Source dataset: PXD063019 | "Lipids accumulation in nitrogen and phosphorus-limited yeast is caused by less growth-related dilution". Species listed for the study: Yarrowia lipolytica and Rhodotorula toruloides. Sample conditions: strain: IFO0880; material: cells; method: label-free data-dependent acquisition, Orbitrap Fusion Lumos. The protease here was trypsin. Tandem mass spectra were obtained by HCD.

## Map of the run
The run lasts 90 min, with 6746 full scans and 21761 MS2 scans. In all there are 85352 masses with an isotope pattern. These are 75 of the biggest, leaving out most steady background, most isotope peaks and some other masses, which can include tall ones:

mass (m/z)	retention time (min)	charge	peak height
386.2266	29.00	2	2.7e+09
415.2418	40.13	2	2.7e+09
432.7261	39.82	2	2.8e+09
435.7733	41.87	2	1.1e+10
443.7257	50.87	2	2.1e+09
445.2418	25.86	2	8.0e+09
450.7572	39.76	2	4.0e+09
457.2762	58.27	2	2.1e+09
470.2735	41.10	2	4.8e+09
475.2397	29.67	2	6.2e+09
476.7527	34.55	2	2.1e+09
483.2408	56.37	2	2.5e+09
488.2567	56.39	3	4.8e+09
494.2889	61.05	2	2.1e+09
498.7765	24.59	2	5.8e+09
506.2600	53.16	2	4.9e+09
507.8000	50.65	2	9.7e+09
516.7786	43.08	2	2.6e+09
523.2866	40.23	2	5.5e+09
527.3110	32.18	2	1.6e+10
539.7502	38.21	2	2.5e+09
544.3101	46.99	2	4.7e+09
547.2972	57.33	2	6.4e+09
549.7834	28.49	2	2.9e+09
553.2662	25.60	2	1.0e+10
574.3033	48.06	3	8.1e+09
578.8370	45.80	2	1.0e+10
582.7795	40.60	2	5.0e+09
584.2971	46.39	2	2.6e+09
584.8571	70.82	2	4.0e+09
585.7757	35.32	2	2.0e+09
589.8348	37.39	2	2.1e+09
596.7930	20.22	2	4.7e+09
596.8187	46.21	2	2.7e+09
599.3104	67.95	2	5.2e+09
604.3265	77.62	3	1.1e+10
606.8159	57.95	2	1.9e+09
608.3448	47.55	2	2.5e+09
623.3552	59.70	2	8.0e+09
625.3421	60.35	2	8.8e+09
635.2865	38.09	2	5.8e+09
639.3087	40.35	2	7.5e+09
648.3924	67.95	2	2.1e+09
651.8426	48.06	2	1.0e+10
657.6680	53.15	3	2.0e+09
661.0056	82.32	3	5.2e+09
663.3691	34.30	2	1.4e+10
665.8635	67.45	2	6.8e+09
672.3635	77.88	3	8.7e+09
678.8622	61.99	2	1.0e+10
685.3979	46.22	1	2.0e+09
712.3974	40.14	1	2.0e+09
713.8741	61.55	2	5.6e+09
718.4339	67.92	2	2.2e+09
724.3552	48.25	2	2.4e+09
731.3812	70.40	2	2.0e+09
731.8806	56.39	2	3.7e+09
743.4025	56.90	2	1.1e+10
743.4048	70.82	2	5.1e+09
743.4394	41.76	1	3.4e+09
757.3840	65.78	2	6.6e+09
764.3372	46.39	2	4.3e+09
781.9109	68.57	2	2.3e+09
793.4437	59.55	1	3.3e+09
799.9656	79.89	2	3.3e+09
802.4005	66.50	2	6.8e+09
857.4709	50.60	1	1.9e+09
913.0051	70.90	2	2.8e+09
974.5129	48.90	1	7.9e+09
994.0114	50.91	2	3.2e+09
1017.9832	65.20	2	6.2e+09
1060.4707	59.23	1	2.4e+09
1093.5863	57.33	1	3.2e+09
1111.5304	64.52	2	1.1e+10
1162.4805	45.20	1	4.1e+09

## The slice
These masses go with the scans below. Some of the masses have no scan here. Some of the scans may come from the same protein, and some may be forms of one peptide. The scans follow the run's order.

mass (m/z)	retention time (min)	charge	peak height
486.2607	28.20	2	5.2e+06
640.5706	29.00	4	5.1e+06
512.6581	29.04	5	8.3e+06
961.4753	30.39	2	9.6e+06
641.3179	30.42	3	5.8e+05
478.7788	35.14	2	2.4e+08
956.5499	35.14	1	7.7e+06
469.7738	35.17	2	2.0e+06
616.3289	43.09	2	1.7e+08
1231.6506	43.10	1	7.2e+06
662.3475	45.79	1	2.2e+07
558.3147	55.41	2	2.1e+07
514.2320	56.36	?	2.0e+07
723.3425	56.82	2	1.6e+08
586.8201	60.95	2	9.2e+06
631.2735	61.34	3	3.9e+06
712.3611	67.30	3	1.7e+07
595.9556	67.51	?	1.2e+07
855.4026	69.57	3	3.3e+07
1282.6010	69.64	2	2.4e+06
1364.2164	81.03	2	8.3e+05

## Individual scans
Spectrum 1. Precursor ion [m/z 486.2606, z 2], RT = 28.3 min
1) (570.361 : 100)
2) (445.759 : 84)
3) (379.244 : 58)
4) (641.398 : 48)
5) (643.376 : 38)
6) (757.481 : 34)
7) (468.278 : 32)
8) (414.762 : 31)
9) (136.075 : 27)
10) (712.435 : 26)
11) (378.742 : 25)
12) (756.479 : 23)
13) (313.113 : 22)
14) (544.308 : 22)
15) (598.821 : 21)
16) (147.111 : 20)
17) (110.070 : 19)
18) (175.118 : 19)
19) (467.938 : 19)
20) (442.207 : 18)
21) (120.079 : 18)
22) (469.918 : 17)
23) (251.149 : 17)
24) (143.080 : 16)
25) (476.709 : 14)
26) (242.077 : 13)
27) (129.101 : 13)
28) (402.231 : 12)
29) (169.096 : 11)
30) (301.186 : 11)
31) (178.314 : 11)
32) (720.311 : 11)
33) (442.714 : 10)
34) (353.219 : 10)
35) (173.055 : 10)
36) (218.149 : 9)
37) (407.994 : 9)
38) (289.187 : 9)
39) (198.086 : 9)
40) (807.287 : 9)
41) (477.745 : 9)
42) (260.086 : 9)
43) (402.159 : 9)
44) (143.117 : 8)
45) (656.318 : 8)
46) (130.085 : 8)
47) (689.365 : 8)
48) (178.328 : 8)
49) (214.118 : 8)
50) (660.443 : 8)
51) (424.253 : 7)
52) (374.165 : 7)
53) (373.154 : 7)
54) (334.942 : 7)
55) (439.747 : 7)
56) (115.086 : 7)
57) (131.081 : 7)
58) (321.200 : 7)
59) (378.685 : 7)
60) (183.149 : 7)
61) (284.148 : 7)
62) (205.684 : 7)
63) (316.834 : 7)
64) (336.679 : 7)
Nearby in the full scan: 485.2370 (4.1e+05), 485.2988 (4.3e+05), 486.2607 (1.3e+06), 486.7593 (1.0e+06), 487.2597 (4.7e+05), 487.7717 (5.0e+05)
Candidate peptides:
#1 N(+0.98)GSAAPIAAAK 98%
Source protein: Rad60/SUMO-like domain-containing protein (FGENESH: predicted gene_11.50, A0A0K3CL61)
Annotated peaks: 129.101 [y1-H2O+], 130.085 [y1-NH3+], 147.111 [y1+], 173.055 [b2+], 214.118 [int. AAA], 218.149 [y2+], 242.077 [b3-H2O+], 260.086 [b3+], 289.187 [y3+], 313.113 [b4-H2O+], 321.200 [y7++], 353.219 [int. AAPI], 374.165 [a5+], 402.159 [b5+], 424.253 [int. PIAAA], 477.745 [precursor-NH3++], 570.361 [y6+], 641.398 [y7+], 712.435 [y8+]

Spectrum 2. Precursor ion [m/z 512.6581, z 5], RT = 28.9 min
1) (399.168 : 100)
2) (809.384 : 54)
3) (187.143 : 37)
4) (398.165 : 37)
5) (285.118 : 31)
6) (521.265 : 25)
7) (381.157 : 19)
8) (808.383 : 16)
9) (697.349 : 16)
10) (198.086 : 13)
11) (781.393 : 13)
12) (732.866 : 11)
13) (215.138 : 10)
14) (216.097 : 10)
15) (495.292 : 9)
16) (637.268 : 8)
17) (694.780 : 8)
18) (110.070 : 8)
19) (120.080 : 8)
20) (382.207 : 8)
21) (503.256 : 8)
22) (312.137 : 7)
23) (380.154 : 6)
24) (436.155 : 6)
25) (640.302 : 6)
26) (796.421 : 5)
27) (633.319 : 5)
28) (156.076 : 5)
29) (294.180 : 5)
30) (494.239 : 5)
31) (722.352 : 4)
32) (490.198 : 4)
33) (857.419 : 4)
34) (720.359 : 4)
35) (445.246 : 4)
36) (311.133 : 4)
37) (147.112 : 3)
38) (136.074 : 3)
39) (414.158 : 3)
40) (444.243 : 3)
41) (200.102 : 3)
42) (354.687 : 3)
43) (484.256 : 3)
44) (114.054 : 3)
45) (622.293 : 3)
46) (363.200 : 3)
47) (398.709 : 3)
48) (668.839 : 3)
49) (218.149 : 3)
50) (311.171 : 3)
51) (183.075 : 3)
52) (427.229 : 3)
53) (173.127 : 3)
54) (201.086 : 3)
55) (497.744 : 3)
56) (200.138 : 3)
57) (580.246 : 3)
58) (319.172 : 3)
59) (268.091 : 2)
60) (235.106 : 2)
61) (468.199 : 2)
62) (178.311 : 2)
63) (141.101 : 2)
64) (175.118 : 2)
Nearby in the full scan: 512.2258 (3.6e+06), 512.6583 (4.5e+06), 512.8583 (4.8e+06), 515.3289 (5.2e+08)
Candidate peptides:
#1 LTHSNSLSSAPAGATGLHHSNSLGSR 90%
Source protein: BY PROTMAP: gi|472587919|gb|EMS25415.1| high-glucose-regulated protein 8 [Rhodosporidium toruloides NP11] gi|647401579|emb|CDR47920.1| RHTO0S15e03664g1_1 [Rhodosporidium toruloides] (FGENESH: predicted gene_7.387, A0A0K3CLQ6)
Annotated peaks: 110.070 [Imm-H], 175.118 [y1+], 187.143 [a2+], 200.102 [int. AGA], 215.138 [b2+], 312.137 [b6-NH3++], 319.172 [y3+], 497.744 [y9++], 521.265 [y16+++], 622.293 [b6-H2O+], 640.302 [b6+], 668.839 [y13++], 697.349 [y14++], 720.359 [y7+], 732.866 [y15++], 781.393 [y16++], 857.419 [y8+]

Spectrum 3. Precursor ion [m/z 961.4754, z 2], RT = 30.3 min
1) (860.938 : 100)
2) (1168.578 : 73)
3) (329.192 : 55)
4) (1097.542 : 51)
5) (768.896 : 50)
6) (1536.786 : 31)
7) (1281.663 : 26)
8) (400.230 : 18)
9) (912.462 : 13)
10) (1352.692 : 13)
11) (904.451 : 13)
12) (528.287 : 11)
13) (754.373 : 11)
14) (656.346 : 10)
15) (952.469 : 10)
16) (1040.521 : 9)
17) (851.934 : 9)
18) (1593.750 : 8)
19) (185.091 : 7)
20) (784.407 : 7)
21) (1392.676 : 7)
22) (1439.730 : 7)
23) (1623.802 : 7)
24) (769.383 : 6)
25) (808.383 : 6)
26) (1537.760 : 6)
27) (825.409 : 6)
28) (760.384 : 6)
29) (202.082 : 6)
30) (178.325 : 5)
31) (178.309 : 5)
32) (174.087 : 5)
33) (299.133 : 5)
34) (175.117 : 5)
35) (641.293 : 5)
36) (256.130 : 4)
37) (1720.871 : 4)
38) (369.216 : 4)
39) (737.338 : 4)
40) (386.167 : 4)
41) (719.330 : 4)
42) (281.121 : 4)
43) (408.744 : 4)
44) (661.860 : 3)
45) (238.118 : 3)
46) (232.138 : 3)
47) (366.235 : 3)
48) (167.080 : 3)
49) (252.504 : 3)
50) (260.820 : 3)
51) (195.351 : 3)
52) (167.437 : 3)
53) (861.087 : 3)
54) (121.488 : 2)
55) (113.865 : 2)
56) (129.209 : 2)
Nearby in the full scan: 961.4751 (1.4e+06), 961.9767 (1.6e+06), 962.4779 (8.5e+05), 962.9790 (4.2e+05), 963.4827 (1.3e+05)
Candidate peptides:
#1 NSPSPSAIAGQQQQQAPGR 99%
Source protein: BY PROTMAP: gi|472587919|gb|EMS25415.1| high-glucose-regulated protein 8 [Rhodosporidium toruloides NP11] gi|647401579|emb|CDR47920.1| RHTO0S15e03664g1_1 [Rhodosporidium toruloides] (FGENESH: predicted gene_7.387, A0A0K3CLQ6)
Annotated peaks: 167.080 [int. SP-H2O], 174.087 [a2+], 175.117 [y1+], 185.091 [int. SP], 202.082 [b2+], 232.138 [y2+], 238.118 [int. PSA-H2O], 256.130 [int. PSA], 281.121 [b3-H2O+], 299.133 [b3+], 329.192 [y3+], 386.167 [b4+], 400.230 [y4+], 528.287 [y5+], 641.293 [b7+], 656.346 [y6+], 737.338 [b8-NH3+], 754.373 [b8+], 760.384 [y15-NH3++], 768.896 [y15++], 784.407 [y7+], 808.383 [b9-NH3+], 825.409 [b9+], 851.934 [y17-H2O++], 860.938 [y17++], 904.451 [y18++], 912.462 [y8+], 952.469 [precursor-H2O++], 1040.521 [y9+], 1097.542 [y10+], 1168.578 [y11+], 1281.663 [y12+], 1352.692 [y13+], 1439.730 [y14+], 1536.786 [y15+], 1593.750 [b16+], 1623.802 [y16+], 1720.871 [y17+]

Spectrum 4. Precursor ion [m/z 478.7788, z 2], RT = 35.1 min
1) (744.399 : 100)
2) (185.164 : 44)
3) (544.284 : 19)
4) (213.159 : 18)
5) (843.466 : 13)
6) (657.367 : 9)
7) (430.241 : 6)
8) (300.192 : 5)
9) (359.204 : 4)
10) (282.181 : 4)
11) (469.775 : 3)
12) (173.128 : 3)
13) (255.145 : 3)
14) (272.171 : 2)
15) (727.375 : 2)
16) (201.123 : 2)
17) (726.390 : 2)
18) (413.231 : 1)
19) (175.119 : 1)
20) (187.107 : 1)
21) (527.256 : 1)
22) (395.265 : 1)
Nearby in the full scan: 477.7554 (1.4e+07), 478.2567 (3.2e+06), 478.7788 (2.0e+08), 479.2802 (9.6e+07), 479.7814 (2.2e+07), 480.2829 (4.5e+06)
Candidate peptides:
#1 IVSLNASPR 99%
Source protein: Aspartate-semialdehyde dehydrogenase (FGENESH: predicted gene_12.232, A0A0K3CSP2)
Annotated peaks: 173.128 [int. SL-CO], 175.119 [y1+], 185.164 [a2+], 187.107 [int. VS], 201.123 [int. SL], 213.159 [b2+], 255.145 [y2-NH3+], 272.171 [y2+], 282.181 [b3-H2O+], 300.192 [b3+], 359.204 [y3+], 395.265 [b4-H2O+], 413.231 [y8-H2O++], 430.241 [y4+], 469.775 [precursor-H2O++], 527.256 [y5-NH3+], 544.284 [y5+], 657.367 [y6+], 726.390 [y7-H2O+], 727.375 [y7-NH3+], 744.399 [y7+], 843.466 [y8+]

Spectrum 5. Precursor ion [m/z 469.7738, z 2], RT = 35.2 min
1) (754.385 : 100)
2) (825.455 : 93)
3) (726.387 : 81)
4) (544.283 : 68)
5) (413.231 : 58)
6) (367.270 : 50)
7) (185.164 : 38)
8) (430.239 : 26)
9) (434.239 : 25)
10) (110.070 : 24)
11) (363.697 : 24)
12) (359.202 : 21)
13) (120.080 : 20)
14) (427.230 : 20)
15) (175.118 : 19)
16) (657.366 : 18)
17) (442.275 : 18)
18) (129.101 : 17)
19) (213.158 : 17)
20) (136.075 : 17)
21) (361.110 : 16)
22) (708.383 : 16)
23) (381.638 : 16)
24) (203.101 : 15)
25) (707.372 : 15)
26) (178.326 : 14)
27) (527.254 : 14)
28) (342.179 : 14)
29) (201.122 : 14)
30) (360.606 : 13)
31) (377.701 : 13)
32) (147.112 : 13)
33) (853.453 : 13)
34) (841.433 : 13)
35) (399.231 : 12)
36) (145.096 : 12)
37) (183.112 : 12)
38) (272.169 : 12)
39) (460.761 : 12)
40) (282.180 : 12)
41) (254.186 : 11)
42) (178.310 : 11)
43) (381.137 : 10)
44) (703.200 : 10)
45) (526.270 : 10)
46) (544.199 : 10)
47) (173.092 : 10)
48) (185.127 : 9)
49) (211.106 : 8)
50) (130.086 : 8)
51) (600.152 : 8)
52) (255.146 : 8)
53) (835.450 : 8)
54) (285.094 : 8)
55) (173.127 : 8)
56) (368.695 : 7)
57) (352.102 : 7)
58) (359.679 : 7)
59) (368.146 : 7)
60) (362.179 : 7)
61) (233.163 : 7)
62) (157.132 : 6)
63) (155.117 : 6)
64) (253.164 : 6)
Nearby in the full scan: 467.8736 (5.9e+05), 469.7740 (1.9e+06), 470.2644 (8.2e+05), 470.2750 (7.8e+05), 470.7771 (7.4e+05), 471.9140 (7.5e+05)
Relative to scan 4, this peptide measures about 18.01 Da lighter. Shared peaks include scan 4's b2+, y1+, y2+, y3+, y4+, y5+ and y6+. Moved by the same mass: that scan's b3+ to 282.180, y7+ to 726.387, y8+ to 825.455.
Candidate peptides:
#1 IVS(-18.01)LNASPR 90%
Source protein: Aspartate-semialdehyde dehydrogenase (FGENESH: predicted gene_12.232, A0A0K3CSP2)
Annotated peaks: 155.117 [int. S(-18.01)L-CO], 175.118 [y1+], 183.112 [int. S(-18.01)L], 185.164 [a2+], 213.158 [b2+], 254.186 [a3+], 255.146 [y2-NH3+], 272.169 [y2+], 282.180 [b3+], 342.179 [y3-NH3+], 359.202 [y3+], 363.697 [y7++], 413.231 [y8++], 430.239 [y4+], 526.270 [y5-H2O+], 527.254 [y5-NH3+], 544.283 [y5+], 657.366 [y6+], 708.383 [y7-H2O+], 726.387 [y7+], 825.455 [y8+]

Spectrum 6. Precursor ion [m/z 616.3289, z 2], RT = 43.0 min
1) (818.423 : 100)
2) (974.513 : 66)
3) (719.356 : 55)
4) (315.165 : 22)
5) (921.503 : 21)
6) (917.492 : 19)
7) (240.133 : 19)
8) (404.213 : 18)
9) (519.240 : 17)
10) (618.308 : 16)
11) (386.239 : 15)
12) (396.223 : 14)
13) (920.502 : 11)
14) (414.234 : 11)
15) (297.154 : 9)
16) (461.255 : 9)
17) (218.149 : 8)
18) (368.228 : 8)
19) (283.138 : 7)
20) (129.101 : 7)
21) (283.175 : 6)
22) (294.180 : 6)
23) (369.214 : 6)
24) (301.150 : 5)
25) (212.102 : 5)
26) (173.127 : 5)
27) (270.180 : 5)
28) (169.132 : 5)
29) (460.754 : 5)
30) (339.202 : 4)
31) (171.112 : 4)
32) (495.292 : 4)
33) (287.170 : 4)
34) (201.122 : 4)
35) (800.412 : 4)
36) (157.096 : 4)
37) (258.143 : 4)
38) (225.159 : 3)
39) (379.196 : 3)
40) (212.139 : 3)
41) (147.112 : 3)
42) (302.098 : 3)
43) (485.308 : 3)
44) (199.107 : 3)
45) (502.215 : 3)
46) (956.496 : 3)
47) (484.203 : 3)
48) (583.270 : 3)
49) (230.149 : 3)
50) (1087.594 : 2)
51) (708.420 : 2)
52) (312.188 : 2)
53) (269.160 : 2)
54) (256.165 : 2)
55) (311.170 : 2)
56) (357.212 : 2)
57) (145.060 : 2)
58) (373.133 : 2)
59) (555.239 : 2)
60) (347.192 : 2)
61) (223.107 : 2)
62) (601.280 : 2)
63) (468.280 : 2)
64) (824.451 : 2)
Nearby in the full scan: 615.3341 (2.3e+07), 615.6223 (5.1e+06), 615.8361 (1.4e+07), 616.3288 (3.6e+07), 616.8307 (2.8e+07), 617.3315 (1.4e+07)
Candidate peptides:
#1 GSIGVVTVDGEAK 99%
Source protein: Protein CPL1-like domain-containing protein (Rt10032_c08g3418, A0A511KG94)
Annotated peaks: 129.101 [y1-H2O+], 145.060 [b2+], 147.112 [y1+], 157.096 [int. GV], 171.112 [int. IG], 201.122 [y2-NH3+], 218.149 [y2+], 230.149 [a3+], 240.133 [b3-H2O+], 256.165 [int. GVV], 258.143 [b3+], 270.180 [int. IGV], 287.170 [a4+], 297.154 [b4-H2O+], 302.098 [int. DGE], 315.165 [b4+], 347.192 [y3+], 357.212 [int. SIGV], 373.133 [int. DGEA], 386.239 [a5+], 396.223 [b5-H2O+], 404.213 [y4+], 414.234 [b5+], 495.292 [b6-H2O+], 502.215 [y5-NH3+], 519.240 [y5+], 601.280 [y6-NH3+], 618.308 [y6+], 719.356 [y7+], 800.412 [y8-H2O+], 818.423 [y8+], 917.492 [y9+], 956.496 [y10-H2O+], 974.513 [y10+], 1087.594 [y11+]

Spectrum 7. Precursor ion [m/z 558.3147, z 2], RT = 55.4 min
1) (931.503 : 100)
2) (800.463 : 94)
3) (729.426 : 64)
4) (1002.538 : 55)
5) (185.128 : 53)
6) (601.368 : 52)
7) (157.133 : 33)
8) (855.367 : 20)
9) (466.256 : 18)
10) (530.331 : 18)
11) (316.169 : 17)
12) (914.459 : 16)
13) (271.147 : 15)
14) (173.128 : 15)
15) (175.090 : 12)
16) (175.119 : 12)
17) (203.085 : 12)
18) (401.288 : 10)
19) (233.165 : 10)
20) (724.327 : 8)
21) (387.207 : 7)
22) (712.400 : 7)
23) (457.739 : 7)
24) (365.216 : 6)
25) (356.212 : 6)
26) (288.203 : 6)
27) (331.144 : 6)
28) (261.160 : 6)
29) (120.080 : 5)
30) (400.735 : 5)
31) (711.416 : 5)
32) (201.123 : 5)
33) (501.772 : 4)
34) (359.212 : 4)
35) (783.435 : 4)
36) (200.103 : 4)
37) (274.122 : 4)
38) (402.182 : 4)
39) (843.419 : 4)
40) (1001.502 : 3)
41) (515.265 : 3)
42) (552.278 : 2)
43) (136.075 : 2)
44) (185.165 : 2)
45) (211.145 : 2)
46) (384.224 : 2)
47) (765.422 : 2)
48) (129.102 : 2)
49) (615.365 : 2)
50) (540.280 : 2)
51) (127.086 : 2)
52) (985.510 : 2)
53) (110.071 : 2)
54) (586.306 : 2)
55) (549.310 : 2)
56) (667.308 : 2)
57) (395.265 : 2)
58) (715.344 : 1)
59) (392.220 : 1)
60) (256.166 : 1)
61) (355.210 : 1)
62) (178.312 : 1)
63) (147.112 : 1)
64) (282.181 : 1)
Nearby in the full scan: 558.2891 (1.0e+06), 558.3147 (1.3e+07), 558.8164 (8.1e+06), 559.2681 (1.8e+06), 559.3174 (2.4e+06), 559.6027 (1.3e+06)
Candidate peptides:
#1 IAMAQAELLR 99%
Source protein: RHTO0S03e03180g1_1 (RHTO0S_03e03180g, A0A061ALR3)
Annotated peaks: 157.133 [a2+], 175.090 [int. AM-CO], 175.119 [y1+], 185.128 [b2+], 200.103 [int. AQ], 203.085 [int. AM], 274.122 [int. AMA], 288.203 [y2+], 316.169 [b3+], 331.144 [int. MAQ], 356.212 [y6-H2O++], 359.212 [a4+], 365.216 [y6++], 387.207 [b4+], 392.220 [y7-NH3++], 400.735 [y7++], 401.288 [y3+], 402.182 [int. AMAQ], 457.739 [y8-NH3++], 466.256 [y8++], 501.772 [y9++], 515.265 [b5+], 530.331 [y4+], 549.310 [precursor-H2O++], 586.306 [b6+], 601.368 [y5+], 711.416 [y6-H2O+], 712.400 [y6-NH3+], 715.344 [b7+], 729.426 [y6+], 783.435 [y7-NH3+], 800.463 [y7+], 931.503 [y8+], 985.510 [y9-NH3+], 1002.538 [y9+]

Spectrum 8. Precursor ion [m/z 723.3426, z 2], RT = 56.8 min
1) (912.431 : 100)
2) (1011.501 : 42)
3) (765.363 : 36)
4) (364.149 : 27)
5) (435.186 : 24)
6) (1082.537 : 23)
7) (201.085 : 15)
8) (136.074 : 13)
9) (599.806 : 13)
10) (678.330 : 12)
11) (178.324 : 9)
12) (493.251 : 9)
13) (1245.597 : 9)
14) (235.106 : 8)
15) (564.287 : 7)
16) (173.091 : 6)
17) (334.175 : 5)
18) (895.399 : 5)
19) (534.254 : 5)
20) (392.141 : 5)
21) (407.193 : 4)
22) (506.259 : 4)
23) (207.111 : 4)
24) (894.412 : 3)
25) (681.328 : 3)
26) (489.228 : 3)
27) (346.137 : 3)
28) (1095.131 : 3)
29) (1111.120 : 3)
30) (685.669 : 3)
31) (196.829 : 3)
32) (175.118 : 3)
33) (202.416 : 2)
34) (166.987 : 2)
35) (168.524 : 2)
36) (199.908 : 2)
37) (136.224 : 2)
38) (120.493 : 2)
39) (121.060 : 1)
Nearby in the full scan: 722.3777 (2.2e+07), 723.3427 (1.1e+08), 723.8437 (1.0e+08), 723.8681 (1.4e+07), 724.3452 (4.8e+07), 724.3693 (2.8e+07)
Candidate peptides:
#1 AEYAVFSNAGNFR 99%
Source protein: Aspartate-semialdehyde dehydrogenase (FGENESH: predicted gene_12.232, A0A0K3CSP2)
Annotated peaks: 136.074 [Imm-Y], 173.091 [a2+], 175.118 [y1+], 201.085 [b2+], 207.111 [int. YA-CO], 235.106 [int. YA], 334.175 [int. YAV], 346.137 [b3-H2O+], 364.149 [b3+], 407.193 [a4+], 435.186 [b4+], 493.251 [y4+], 506.259 [a5+], 534.254 [b5+], 564.287 [y5+], 678.330 [y6+], 681.328 [b6+], 765.363 [y7+], 894.412 [y8-H2O+], 895.399 [y8-NH3+], 912.431 [y8+], 1011.501 [y9+], 1082.537 [y10+], 1245.597 [y11+]

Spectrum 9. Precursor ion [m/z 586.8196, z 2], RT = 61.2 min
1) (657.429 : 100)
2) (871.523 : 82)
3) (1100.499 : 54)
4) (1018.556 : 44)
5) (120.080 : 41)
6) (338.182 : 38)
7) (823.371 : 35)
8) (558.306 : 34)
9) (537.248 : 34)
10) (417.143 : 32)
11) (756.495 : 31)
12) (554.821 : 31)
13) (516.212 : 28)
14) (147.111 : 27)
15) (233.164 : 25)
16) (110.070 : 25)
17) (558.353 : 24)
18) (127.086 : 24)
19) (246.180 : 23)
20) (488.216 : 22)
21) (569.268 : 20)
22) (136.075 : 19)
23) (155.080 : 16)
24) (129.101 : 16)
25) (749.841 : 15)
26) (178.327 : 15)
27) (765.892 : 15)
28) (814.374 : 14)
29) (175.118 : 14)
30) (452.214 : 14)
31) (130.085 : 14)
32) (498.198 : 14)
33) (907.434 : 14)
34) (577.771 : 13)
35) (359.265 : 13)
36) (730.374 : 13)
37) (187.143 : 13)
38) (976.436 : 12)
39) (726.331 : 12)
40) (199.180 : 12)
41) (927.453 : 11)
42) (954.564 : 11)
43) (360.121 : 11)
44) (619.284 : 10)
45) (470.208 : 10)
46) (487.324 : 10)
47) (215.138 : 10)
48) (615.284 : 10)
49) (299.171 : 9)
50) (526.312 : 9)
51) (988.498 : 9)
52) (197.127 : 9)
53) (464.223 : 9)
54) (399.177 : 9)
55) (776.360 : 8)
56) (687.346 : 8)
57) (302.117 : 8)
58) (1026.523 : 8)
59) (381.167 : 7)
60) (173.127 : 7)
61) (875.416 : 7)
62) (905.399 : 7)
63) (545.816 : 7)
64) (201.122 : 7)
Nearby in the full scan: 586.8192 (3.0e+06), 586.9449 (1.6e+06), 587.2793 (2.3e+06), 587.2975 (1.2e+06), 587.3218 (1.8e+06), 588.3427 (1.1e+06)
Candidate peptides:
#1 GPM(+15.99)DVVAQIVK 99%
Source protein: Mitochondrial carrier (AAT19DRAFT_10635, A0A2S9ZZB0)
Annotated peaks: 127.086 [a2+], 129.101 [y1-H2O+], 130.085 [y1-NH3+], 147.111 [y1+], 155.080 [b2+], 246.180 [y2+], 299.171 [int. VAQ], 302.117 [b3+], 359.265 [y3+], 360.121 [int. PM(+15.99)D], 417.143 [b4+], 452.214 [b5-CH4SO+], 487.324 [y4+], 488.216 [a5+], 498.198 [b5-H2O+], 516.212 [b5+], 526.312 [y10-CH4SO++], 554.821 [precursor-CH4SO++], 558.306 [y10++], 558.353 [y5+], 615.284 [b6+], 657.429 [y6+], 756.495 [y7+], 814.374 [b8+], 871.523 [y8+], 927.453 [b9+], 954.564 [y9-CH4SO+], 1018.556 [y9+], 1026.523 [b10+]

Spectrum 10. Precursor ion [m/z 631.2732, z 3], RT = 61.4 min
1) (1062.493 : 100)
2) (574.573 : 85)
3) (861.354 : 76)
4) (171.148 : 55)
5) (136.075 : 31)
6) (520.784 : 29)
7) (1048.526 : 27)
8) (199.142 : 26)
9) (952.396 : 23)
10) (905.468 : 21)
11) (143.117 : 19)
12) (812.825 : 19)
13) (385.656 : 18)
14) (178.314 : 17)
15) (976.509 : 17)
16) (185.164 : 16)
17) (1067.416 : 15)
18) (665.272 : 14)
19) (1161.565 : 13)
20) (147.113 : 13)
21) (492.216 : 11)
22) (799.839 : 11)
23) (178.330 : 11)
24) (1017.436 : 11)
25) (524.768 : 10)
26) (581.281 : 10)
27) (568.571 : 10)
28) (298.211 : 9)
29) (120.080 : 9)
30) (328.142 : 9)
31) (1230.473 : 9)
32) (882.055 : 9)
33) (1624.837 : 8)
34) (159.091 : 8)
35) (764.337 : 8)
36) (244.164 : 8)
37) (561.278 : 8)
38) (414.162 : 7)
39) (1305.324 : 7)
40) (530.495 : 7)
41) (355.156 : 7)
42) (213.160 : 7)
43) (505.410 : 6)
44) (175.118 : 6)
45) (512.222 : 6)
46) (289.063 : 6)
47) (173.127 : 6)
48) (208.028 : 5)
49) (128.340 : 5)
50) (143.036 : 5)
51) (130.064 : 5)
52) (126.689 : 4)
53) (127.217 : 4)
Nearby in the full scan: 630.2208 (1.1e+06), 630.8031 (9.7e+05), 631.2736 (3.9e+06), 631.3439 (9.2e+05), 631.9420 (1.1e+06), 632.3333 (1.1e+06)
Candidate peptides:
#1 AVPGAEHYDGMVDC(+125.05)FR 99%
Source protein: Mitochondrial carrier (AAT19DRAFT_10635, A0A2S9ZZB0)
Annotated peaks: 120.080 [Imm-F], 136.075 [Imm-Y], 143.117 [a2+], 175.118 [y1+], 492.216 [int. PGAEH], 574.573 [y14+++], 665.272 [y4+], 764.337 [y5+], 812.825 [y13++], 861.354 [y14++], 952.396 [y7+], 1067.416 [y8+], 1230.473 [y9+]

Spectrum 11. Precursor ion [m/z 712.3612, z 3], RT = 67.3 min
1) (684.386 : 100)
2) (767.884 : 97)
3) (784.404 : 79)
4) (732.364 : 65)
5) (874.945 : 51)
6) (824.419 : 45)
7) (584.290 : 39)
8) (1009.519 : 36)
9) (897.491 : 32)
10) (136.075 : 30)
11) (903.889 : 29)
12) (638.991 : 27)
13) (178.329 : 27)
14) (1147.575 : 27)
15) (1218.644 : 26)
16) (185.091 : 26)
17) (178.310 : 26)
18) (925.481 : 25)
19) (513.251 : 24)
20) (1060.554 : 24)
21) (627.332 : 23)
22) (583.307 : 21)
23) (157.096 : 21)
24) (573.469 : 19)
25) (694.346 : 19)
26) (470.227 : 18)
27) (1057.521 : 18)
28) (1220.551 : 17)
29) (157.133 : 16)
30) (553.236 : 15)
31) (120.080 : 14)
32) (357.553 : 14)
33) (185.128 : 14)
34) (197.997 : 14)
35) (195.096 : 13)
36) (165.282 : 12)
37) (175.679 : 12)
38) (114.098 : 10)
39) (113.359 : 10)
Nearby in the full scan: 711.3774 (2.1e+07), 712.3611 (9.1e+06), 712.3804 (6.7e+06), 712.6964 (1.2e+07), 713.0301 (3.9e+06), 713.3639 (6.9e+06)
Candidate peptides:
#1 SPTTTIASSAASYLSLAHNSR 99%
Source protein: Actin-like protein ARP6 (FGENESH: predicted gene_10.339, A0A0K3CR07)
Annotated peaks: 136.075 [Imm-Y], 157.096 [a2+], 157.133 [int. IA-CO], 185.091 [b2+], 185.128 [int. IA], 470.227 [b5-H2O+], 513.251 [y4+], 583.307 [b6-H2O+], 584.290 [y5+], 732.364 [y14++], 767.884 [y15++], 784.404 [y7+], 824.419 [y16++], 874.945 [y17++], 897.491 [y8+], 925.481 [y18++], 1057.521 [b12-H2O+], 1060.554 [y9+], 1147.575 [y10+]

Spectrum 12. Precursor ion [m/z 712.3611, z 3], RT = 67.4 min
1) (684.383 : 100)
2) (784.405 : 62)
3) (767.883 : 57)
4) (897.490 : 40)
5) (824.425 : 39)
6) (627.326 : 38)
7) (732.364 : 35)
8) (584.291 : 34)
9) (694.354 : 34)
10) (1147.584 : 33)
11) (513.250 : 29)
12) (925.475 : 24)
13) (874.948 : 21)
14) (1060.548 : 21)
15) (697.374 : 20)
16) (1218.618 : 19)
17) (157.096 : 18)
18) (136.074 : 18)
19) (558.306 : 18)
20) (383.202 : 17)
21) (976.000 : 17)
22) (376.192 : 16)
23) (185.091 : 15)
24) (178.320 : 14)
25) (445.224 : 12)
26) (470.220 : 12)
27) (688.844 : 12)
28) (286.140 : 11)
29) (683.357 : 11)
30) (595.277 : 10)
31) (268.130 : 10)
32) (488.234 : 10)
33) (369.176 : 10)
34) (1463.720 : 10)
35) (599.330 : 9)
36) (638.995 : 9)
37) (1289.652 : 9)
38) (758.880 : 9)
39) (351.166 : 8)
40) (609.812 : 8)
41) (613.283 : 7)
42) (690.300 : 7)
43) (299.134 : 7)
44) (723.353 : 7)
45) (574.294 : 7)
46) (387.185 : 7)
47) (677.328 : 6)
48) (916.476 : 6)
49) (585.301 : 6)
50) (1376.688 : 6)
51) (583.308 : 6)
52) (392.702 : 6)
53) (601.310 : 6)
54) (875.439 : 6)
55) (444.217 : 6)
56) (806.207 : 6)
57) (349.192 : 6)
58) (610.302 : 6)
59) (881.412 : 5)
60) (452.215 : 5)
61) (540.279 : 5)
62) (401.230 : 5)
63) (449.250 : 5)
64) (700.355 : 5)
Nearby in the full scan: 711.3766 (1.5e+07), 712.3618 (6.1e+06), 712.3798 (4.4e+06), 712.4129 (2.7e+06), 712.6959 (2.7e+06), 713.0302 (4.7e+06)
The same precursor as scan 11 and at about the same time. Recurring here: scan 11's y8+, y9+, y10+, y14++, y15++, y16++, y17++ and y18++.
Candidate peptides:
#1 SPTTTIASSAASYLSLAHNSR 99%
Source protein: Actin-like protein ARP6 (FGENESH: predicted gene_10.339, A0A0K3CR07)
Annotated peaks: 136.074 [Imm-Y], 157.096 [a2+], 185.091 [b2+], 268.130 [b3-H2O+], 286.140 [b3+], 349.192 [y6++], 369.176 [b4-H2O+], 376.192 [y3+], 387.185 [b4+], 392.702 [y7++], 449.250 [y8++], 470.220 [b5-H2O+], 488.234 [b5+], 513.250 [y4+], 574.294 [y10++], 583.308 [b6-H2O+], 584.291 [y5+], 601.310 [b6+], 609.812 [y11++], 688.844 [y13++], 697.374 [y6+], 723.353 [y14-H2O++], 732.364 [y14++], 758.880 [y15-H2O++], 767.883 [y15++], 784.405 [y7+], 824.425 [y16++], 874.948 [y17++], 897.490 [y8+], 916.476 [y18-H2O++], 925.475 [y18++], 976.000 [y19++], 1060.548 [y9+], 1147.584 [y10+], 1218.618 [y11+], 1289.652 [y12+], 1376.688 [y13+], 1463.720 [y14+]

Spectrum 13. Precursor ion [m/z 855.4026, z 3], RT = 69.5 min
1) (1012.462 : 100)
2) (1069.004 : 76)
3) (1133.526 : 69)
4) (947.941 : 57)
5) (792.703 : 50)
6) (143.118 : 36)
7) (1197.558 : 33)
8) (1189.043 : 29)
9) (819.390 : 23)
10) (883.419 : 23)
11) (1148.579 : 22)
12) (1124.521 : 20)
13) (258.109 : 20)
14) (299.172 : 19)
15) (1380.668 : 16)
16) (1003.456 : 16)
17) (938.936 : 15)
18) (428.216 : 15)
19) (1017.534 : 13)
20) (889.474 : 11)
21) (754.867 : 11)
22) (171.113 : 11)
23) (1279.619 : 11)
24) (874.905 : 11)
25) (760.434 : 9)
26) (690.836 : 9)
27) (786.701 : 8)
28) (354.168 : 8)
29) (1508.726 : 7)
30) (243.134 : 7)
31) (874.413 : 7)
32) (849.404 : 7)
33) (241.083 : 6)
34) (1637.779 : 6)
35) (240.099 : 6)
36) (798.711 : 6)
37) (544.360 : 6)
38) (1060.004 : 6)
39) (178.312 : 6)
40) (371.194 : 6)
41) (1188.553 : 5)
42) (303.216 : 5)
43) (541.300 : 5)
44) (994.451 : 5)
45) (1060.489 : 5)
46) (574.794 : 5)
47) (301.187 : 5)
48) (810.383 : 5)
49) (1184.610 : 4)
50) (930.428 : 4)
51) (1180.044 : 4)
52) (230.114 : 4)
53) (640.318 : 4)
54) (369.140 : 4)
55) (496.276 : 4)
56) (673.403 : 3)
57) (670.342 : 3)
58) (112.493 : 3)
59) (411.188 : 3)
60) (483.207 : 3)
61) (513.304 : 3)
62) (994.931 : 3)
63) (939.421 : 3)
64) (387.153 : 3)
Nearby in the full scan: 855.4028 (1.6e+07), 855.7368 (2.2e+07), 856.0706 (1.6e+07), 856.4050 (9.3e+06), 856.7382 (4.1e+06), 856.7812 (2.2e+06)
Candidate peptides:
#1 GIQELEEQEQTMMQESEQLRK 99%
Source protein: RHTO0S03e03180g1_1 (RHTO0S_03e03180g, A0A061ALR3)
Annotated peaks: 143.118 [a2+], 171.113 [b2+], 230.114 [int. QT], 240.099 [int. QE-H2O], 243.134 [int. EL], 258.109 [int. QE], 299.172 [b3+], 303.216 [y2+], 369.140 [int. EEQ-H2O], 371.194 [int. IQE], 387.153 [int. EEQ], 411.188 [b4-NH3+], 428.216 [b4+], 513.304 [a5+], 541.300 [b5+], 544.360 [y4+], 574.794 [y9++], 640.318 [y10++], 670.342 [b6+], 673.403 [y5+], 690.836 [y11++], 754.867 [y12++], 760.434 [y6+], 798.711 [y19+++], 810.383 [y13-H2O++], 819.390 [y13++], 849.404 [precursor-H2O+++], 874.413 [y14-H2O++], 874.905 [y14-NH3++], 883.419 [y14++], 889.474 [y7+], 938.936 [y15-H2O++], 939.421 [y15-NH3++], 947.941 [y15++], 1003.456 [y16-H2O++], 1012.462 [y16++], 1017.534 [y8+], 1060.004 [y17-H2O++], 1060.489 [y17-NH3++], 1069.004 [y17++], 1124.521 [y18-H2O++], 1133.526 [y18++], 1148.579 [y9+], 1188.553 [y19-H2O++], 1189.043 [y19-NH3++], 1197.558 [y19++], 1279.619 [y10+], 1380.668 [y11+], 1508.726 [y12+], 1637.779 [y13+]

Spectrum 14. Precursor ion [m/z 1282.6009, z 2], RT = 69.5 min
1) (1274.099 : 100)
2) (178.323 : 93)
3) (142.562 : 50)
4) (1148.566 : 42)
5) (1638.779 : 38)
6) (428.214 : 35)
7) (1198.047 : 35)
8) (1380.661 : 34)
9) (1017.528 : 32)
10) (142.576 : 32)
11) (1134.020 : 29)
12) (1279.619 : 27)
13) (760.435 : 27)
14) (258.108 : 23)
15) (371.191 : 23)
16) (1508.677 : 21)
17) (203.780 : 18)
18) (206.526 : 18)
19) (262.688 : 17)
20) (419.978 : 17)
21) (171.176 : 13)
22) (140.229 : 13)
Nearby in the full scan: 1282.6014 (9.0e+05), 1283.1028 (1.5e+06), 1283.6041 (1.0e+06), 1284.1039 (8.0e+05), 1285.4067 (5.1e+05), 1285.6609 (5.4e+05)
The same neutral mass as scan 13, at another charge and at about the same time. Recurring here: that scan's b4+, y6+, y8+, y9+, y10+ and y11+.
Candidate peptides:
#1 GIQELEEQEQTMMQESEQLRK 90%
Source protein: RHTO0S03e03180g1_1 (RHTO0S_03e03180g, A0A061ALR3)
Annotated peaks: 258.108 [int. QE], 371.191 [int. IQE], 428.214 [b4+], 760.435 [y6+], 1017.528 [y8+], 1148.566 [y9+], 1274.099 [precursor-NH3++], 1279.619 [y10+], 1380.661 [y11+]

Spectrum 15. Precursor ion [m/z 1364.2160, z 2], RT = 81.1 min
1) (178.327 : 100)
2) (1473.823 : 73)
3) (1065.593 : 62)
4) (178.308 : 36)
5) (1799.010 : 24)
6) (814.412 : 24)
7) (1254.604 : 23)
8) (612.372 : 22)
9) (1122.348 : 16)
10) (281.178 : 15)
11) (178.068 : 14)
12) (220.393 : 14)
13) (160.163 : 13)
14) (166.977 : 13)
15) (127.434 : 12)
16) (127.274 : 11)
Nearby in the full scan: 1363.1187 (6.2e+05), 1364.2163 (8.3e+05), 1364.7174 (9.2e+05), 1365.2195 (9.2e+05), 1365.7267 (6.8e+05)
Candidate peptides:
#1 SMSQPIAVDPDLPPTLPPTSAPPLSAK 60%
Source protein: BY PROTMAP: gi|472581993|gb|EMS19701.1| putative regulator of cell polarity [Rhodosporidium toruloides NP11] gi|647395042|emb|CDR36278.1| RHTO0S01e18140g1_1 [Rhodosporidium toruloides] (FGENESH: predicted gene_1.819, A0A0K3C7X9), if the peptide is right
Annotated peaks: 612.372 [y6+], 814.412 [b8+], 1065.593 [y11+], 1254.604 [b12+], 1473.823 [y15+], 1799.010 [y18+]

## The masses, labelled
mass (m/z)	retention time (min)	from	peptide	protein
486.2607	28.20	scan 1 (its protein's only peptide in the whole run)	N(+0.98)GSAAPIAAAK	Rad60/SUMO-like domain-containing protein (A0A0K3CL61) (rests on one peptide)
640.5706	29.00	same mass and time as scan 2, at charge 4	LTHSNSLSSAPAGATGLHHSNSLGSR	BY PROTMAP: gi|472587919|gb|EMS25415.1| high-glucose-regulated protein 8 [Rhodosporidium toruloides NP11] gi|647401579|emb|CDR47920.1| RHTO0S15e03664g1_1 [Rhodosporidium toruloides] (A0A0K3CLQ6)
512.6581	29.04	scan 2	LTHSNSLSSAPAGATGLHHSNSLGSR	BY PROTMAP: gi|472587919|gb|EMS25415.1| high-glucose-regulated protein 8 [Rhodosporidium toruloides NP11] gi|647401579|emb|CDR47920.1| RHTO0S15e03664g1_1 [Rhodosporidium toruloides] (A0A0K3CLQ6)
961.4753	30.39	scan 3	NSPSPSAIAGQQQQQAPGR	BY PROTMAP: gi|472587919|gb|EMS25415.1| high-glucose-regulated protein 8 [Rhodosporidium toruloides NP11] gi|647401579|emb|CDR47920.1| RHTO0S15e03664g1_1 [Rhodosporidium toruloides] (A0A0K3CLQ6)
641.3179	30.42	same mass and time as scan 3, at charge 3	NSPSPSAIAGQQQQQAPGR	BY PROTMAP: gi|472587919|gb|EMS25415.1| high-glucose-regulated protein 8 [Rhodosporidium toruloides NP11] gi|647401579|emb|CDR47920.1| RHTO0S15e03664g1_1 [Rhodosporidium toruloides] (A0A0K3CLQ6)
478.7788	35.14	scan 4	IVSLNASPR	Aspartate-semialdehyde dehydrogenase (A0A0K3CSP2)
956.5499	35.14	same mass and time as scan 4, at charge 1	IVSLNASPR	Aspartate-semialdehyde dehydrogenase (A0A0K3CSP2)
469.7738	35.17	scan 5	IVS(-18.01)LNASPR	Aspartate-semialdehyde dehydrogenase (A0A0K3CSP2)
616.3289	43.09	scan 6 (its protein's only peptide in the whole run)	GSIGVVTVDGEAK	Protein CPL1-like domain-containing protein (A0A511KG94) (rests on one peptide)
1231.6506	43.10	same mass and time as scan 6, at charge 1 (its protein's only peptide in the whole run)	GSIGVVTVDGEAK	Protein CPL1-like domain-containing protein (A0A511KG94) (rests on one peptide)
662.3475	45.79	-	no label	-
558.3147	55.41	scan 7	IAMAQAELLR	RHTO0S03e03180g1_1 (A0A061ALR3)
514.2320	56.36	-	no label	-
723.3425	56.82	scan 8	AEYAVFSNAGNFR	Aspartate-semialdehyde dehydrogenase (A0A0K3CSP2)
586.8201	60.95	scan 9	GPM(+15.99)DVVAQIVK	Mitochondrial carrier (A0A2S9ZZB0)
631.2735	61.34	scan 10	AVPGAEHYDGMVDC(+125.05)FR	Mitochondrial carrier (A0A2S9ZZB0)
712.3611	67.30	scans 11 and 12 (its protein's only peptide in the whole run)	SPTTTIASSAASYLSLAHNSR	Actin-like protein ARP6 (A0A0K3CR07) (rests on one peptide)
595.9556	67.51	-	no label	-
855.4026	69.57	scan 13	GIQELEEQEQTMMQESEQLRK	RHTO0S03e03180g1_1 (A0A061ALR3)
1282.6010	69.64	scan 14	GIQELEEQEQTMMQESEQLRK	RHTO0S03e03180g1_1 (A0A061ALR3)
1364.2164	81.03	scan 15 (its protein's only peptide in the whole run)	SMSQPIAVDPDLPPTLPPTSAPPLSAK (uncertain)	BY PROTMAP: gi|472581993|gb|EMS19701.1| putative regulator of cell polarity [Rhodosporidium toruloides NP11] gi|647395042|emb|CDR36278.1| RHTO0S01e18140g1_1 [Rhodosporidium toruloides] (A0A0K3C7X9), if the peptide is right (rests on one peptide)

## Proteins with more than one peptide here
- Scans 2 and 3: 2 peptides of BY PROTMAP: gi|472587919|gb|EMS25415.1| high-glucose-regulated protein 8 [Rhodosporidium toruloides NP11] gi|647401579|emb|CDR47920.1| RHTO0S15e03664g1_1 [Rhodosporidium toruloides] (FGENESH: predicted gene_7.387, A0A0K3CLQ6). These scans cover residues 464-489 and 609-627 of its 1146 residues.
- Scans 4, 5 and 8: 2 peptides of Aspartate-semialdehyde dehydrogenase (FGENESH: predicted gene_12.232, A0A0K3CSP2). These scans cover residues 35-43 and 103-115 of its 363 residues.
- Scans 7, 13 and 14: 2 peptides of RHTO0S03e03180g1_1 (RHTO0S_03e03180g, A0A061ALR3). These scans cover residues 140-160 and 340-349 of its 449 residues.
- Scans 9 and 10: 2 peptides of Mitochondrial carrier (AAT19DRAFT_10635, A0A2S9ZZB0). These scans cover residues 46-61 and 149-159 of its 303 residues.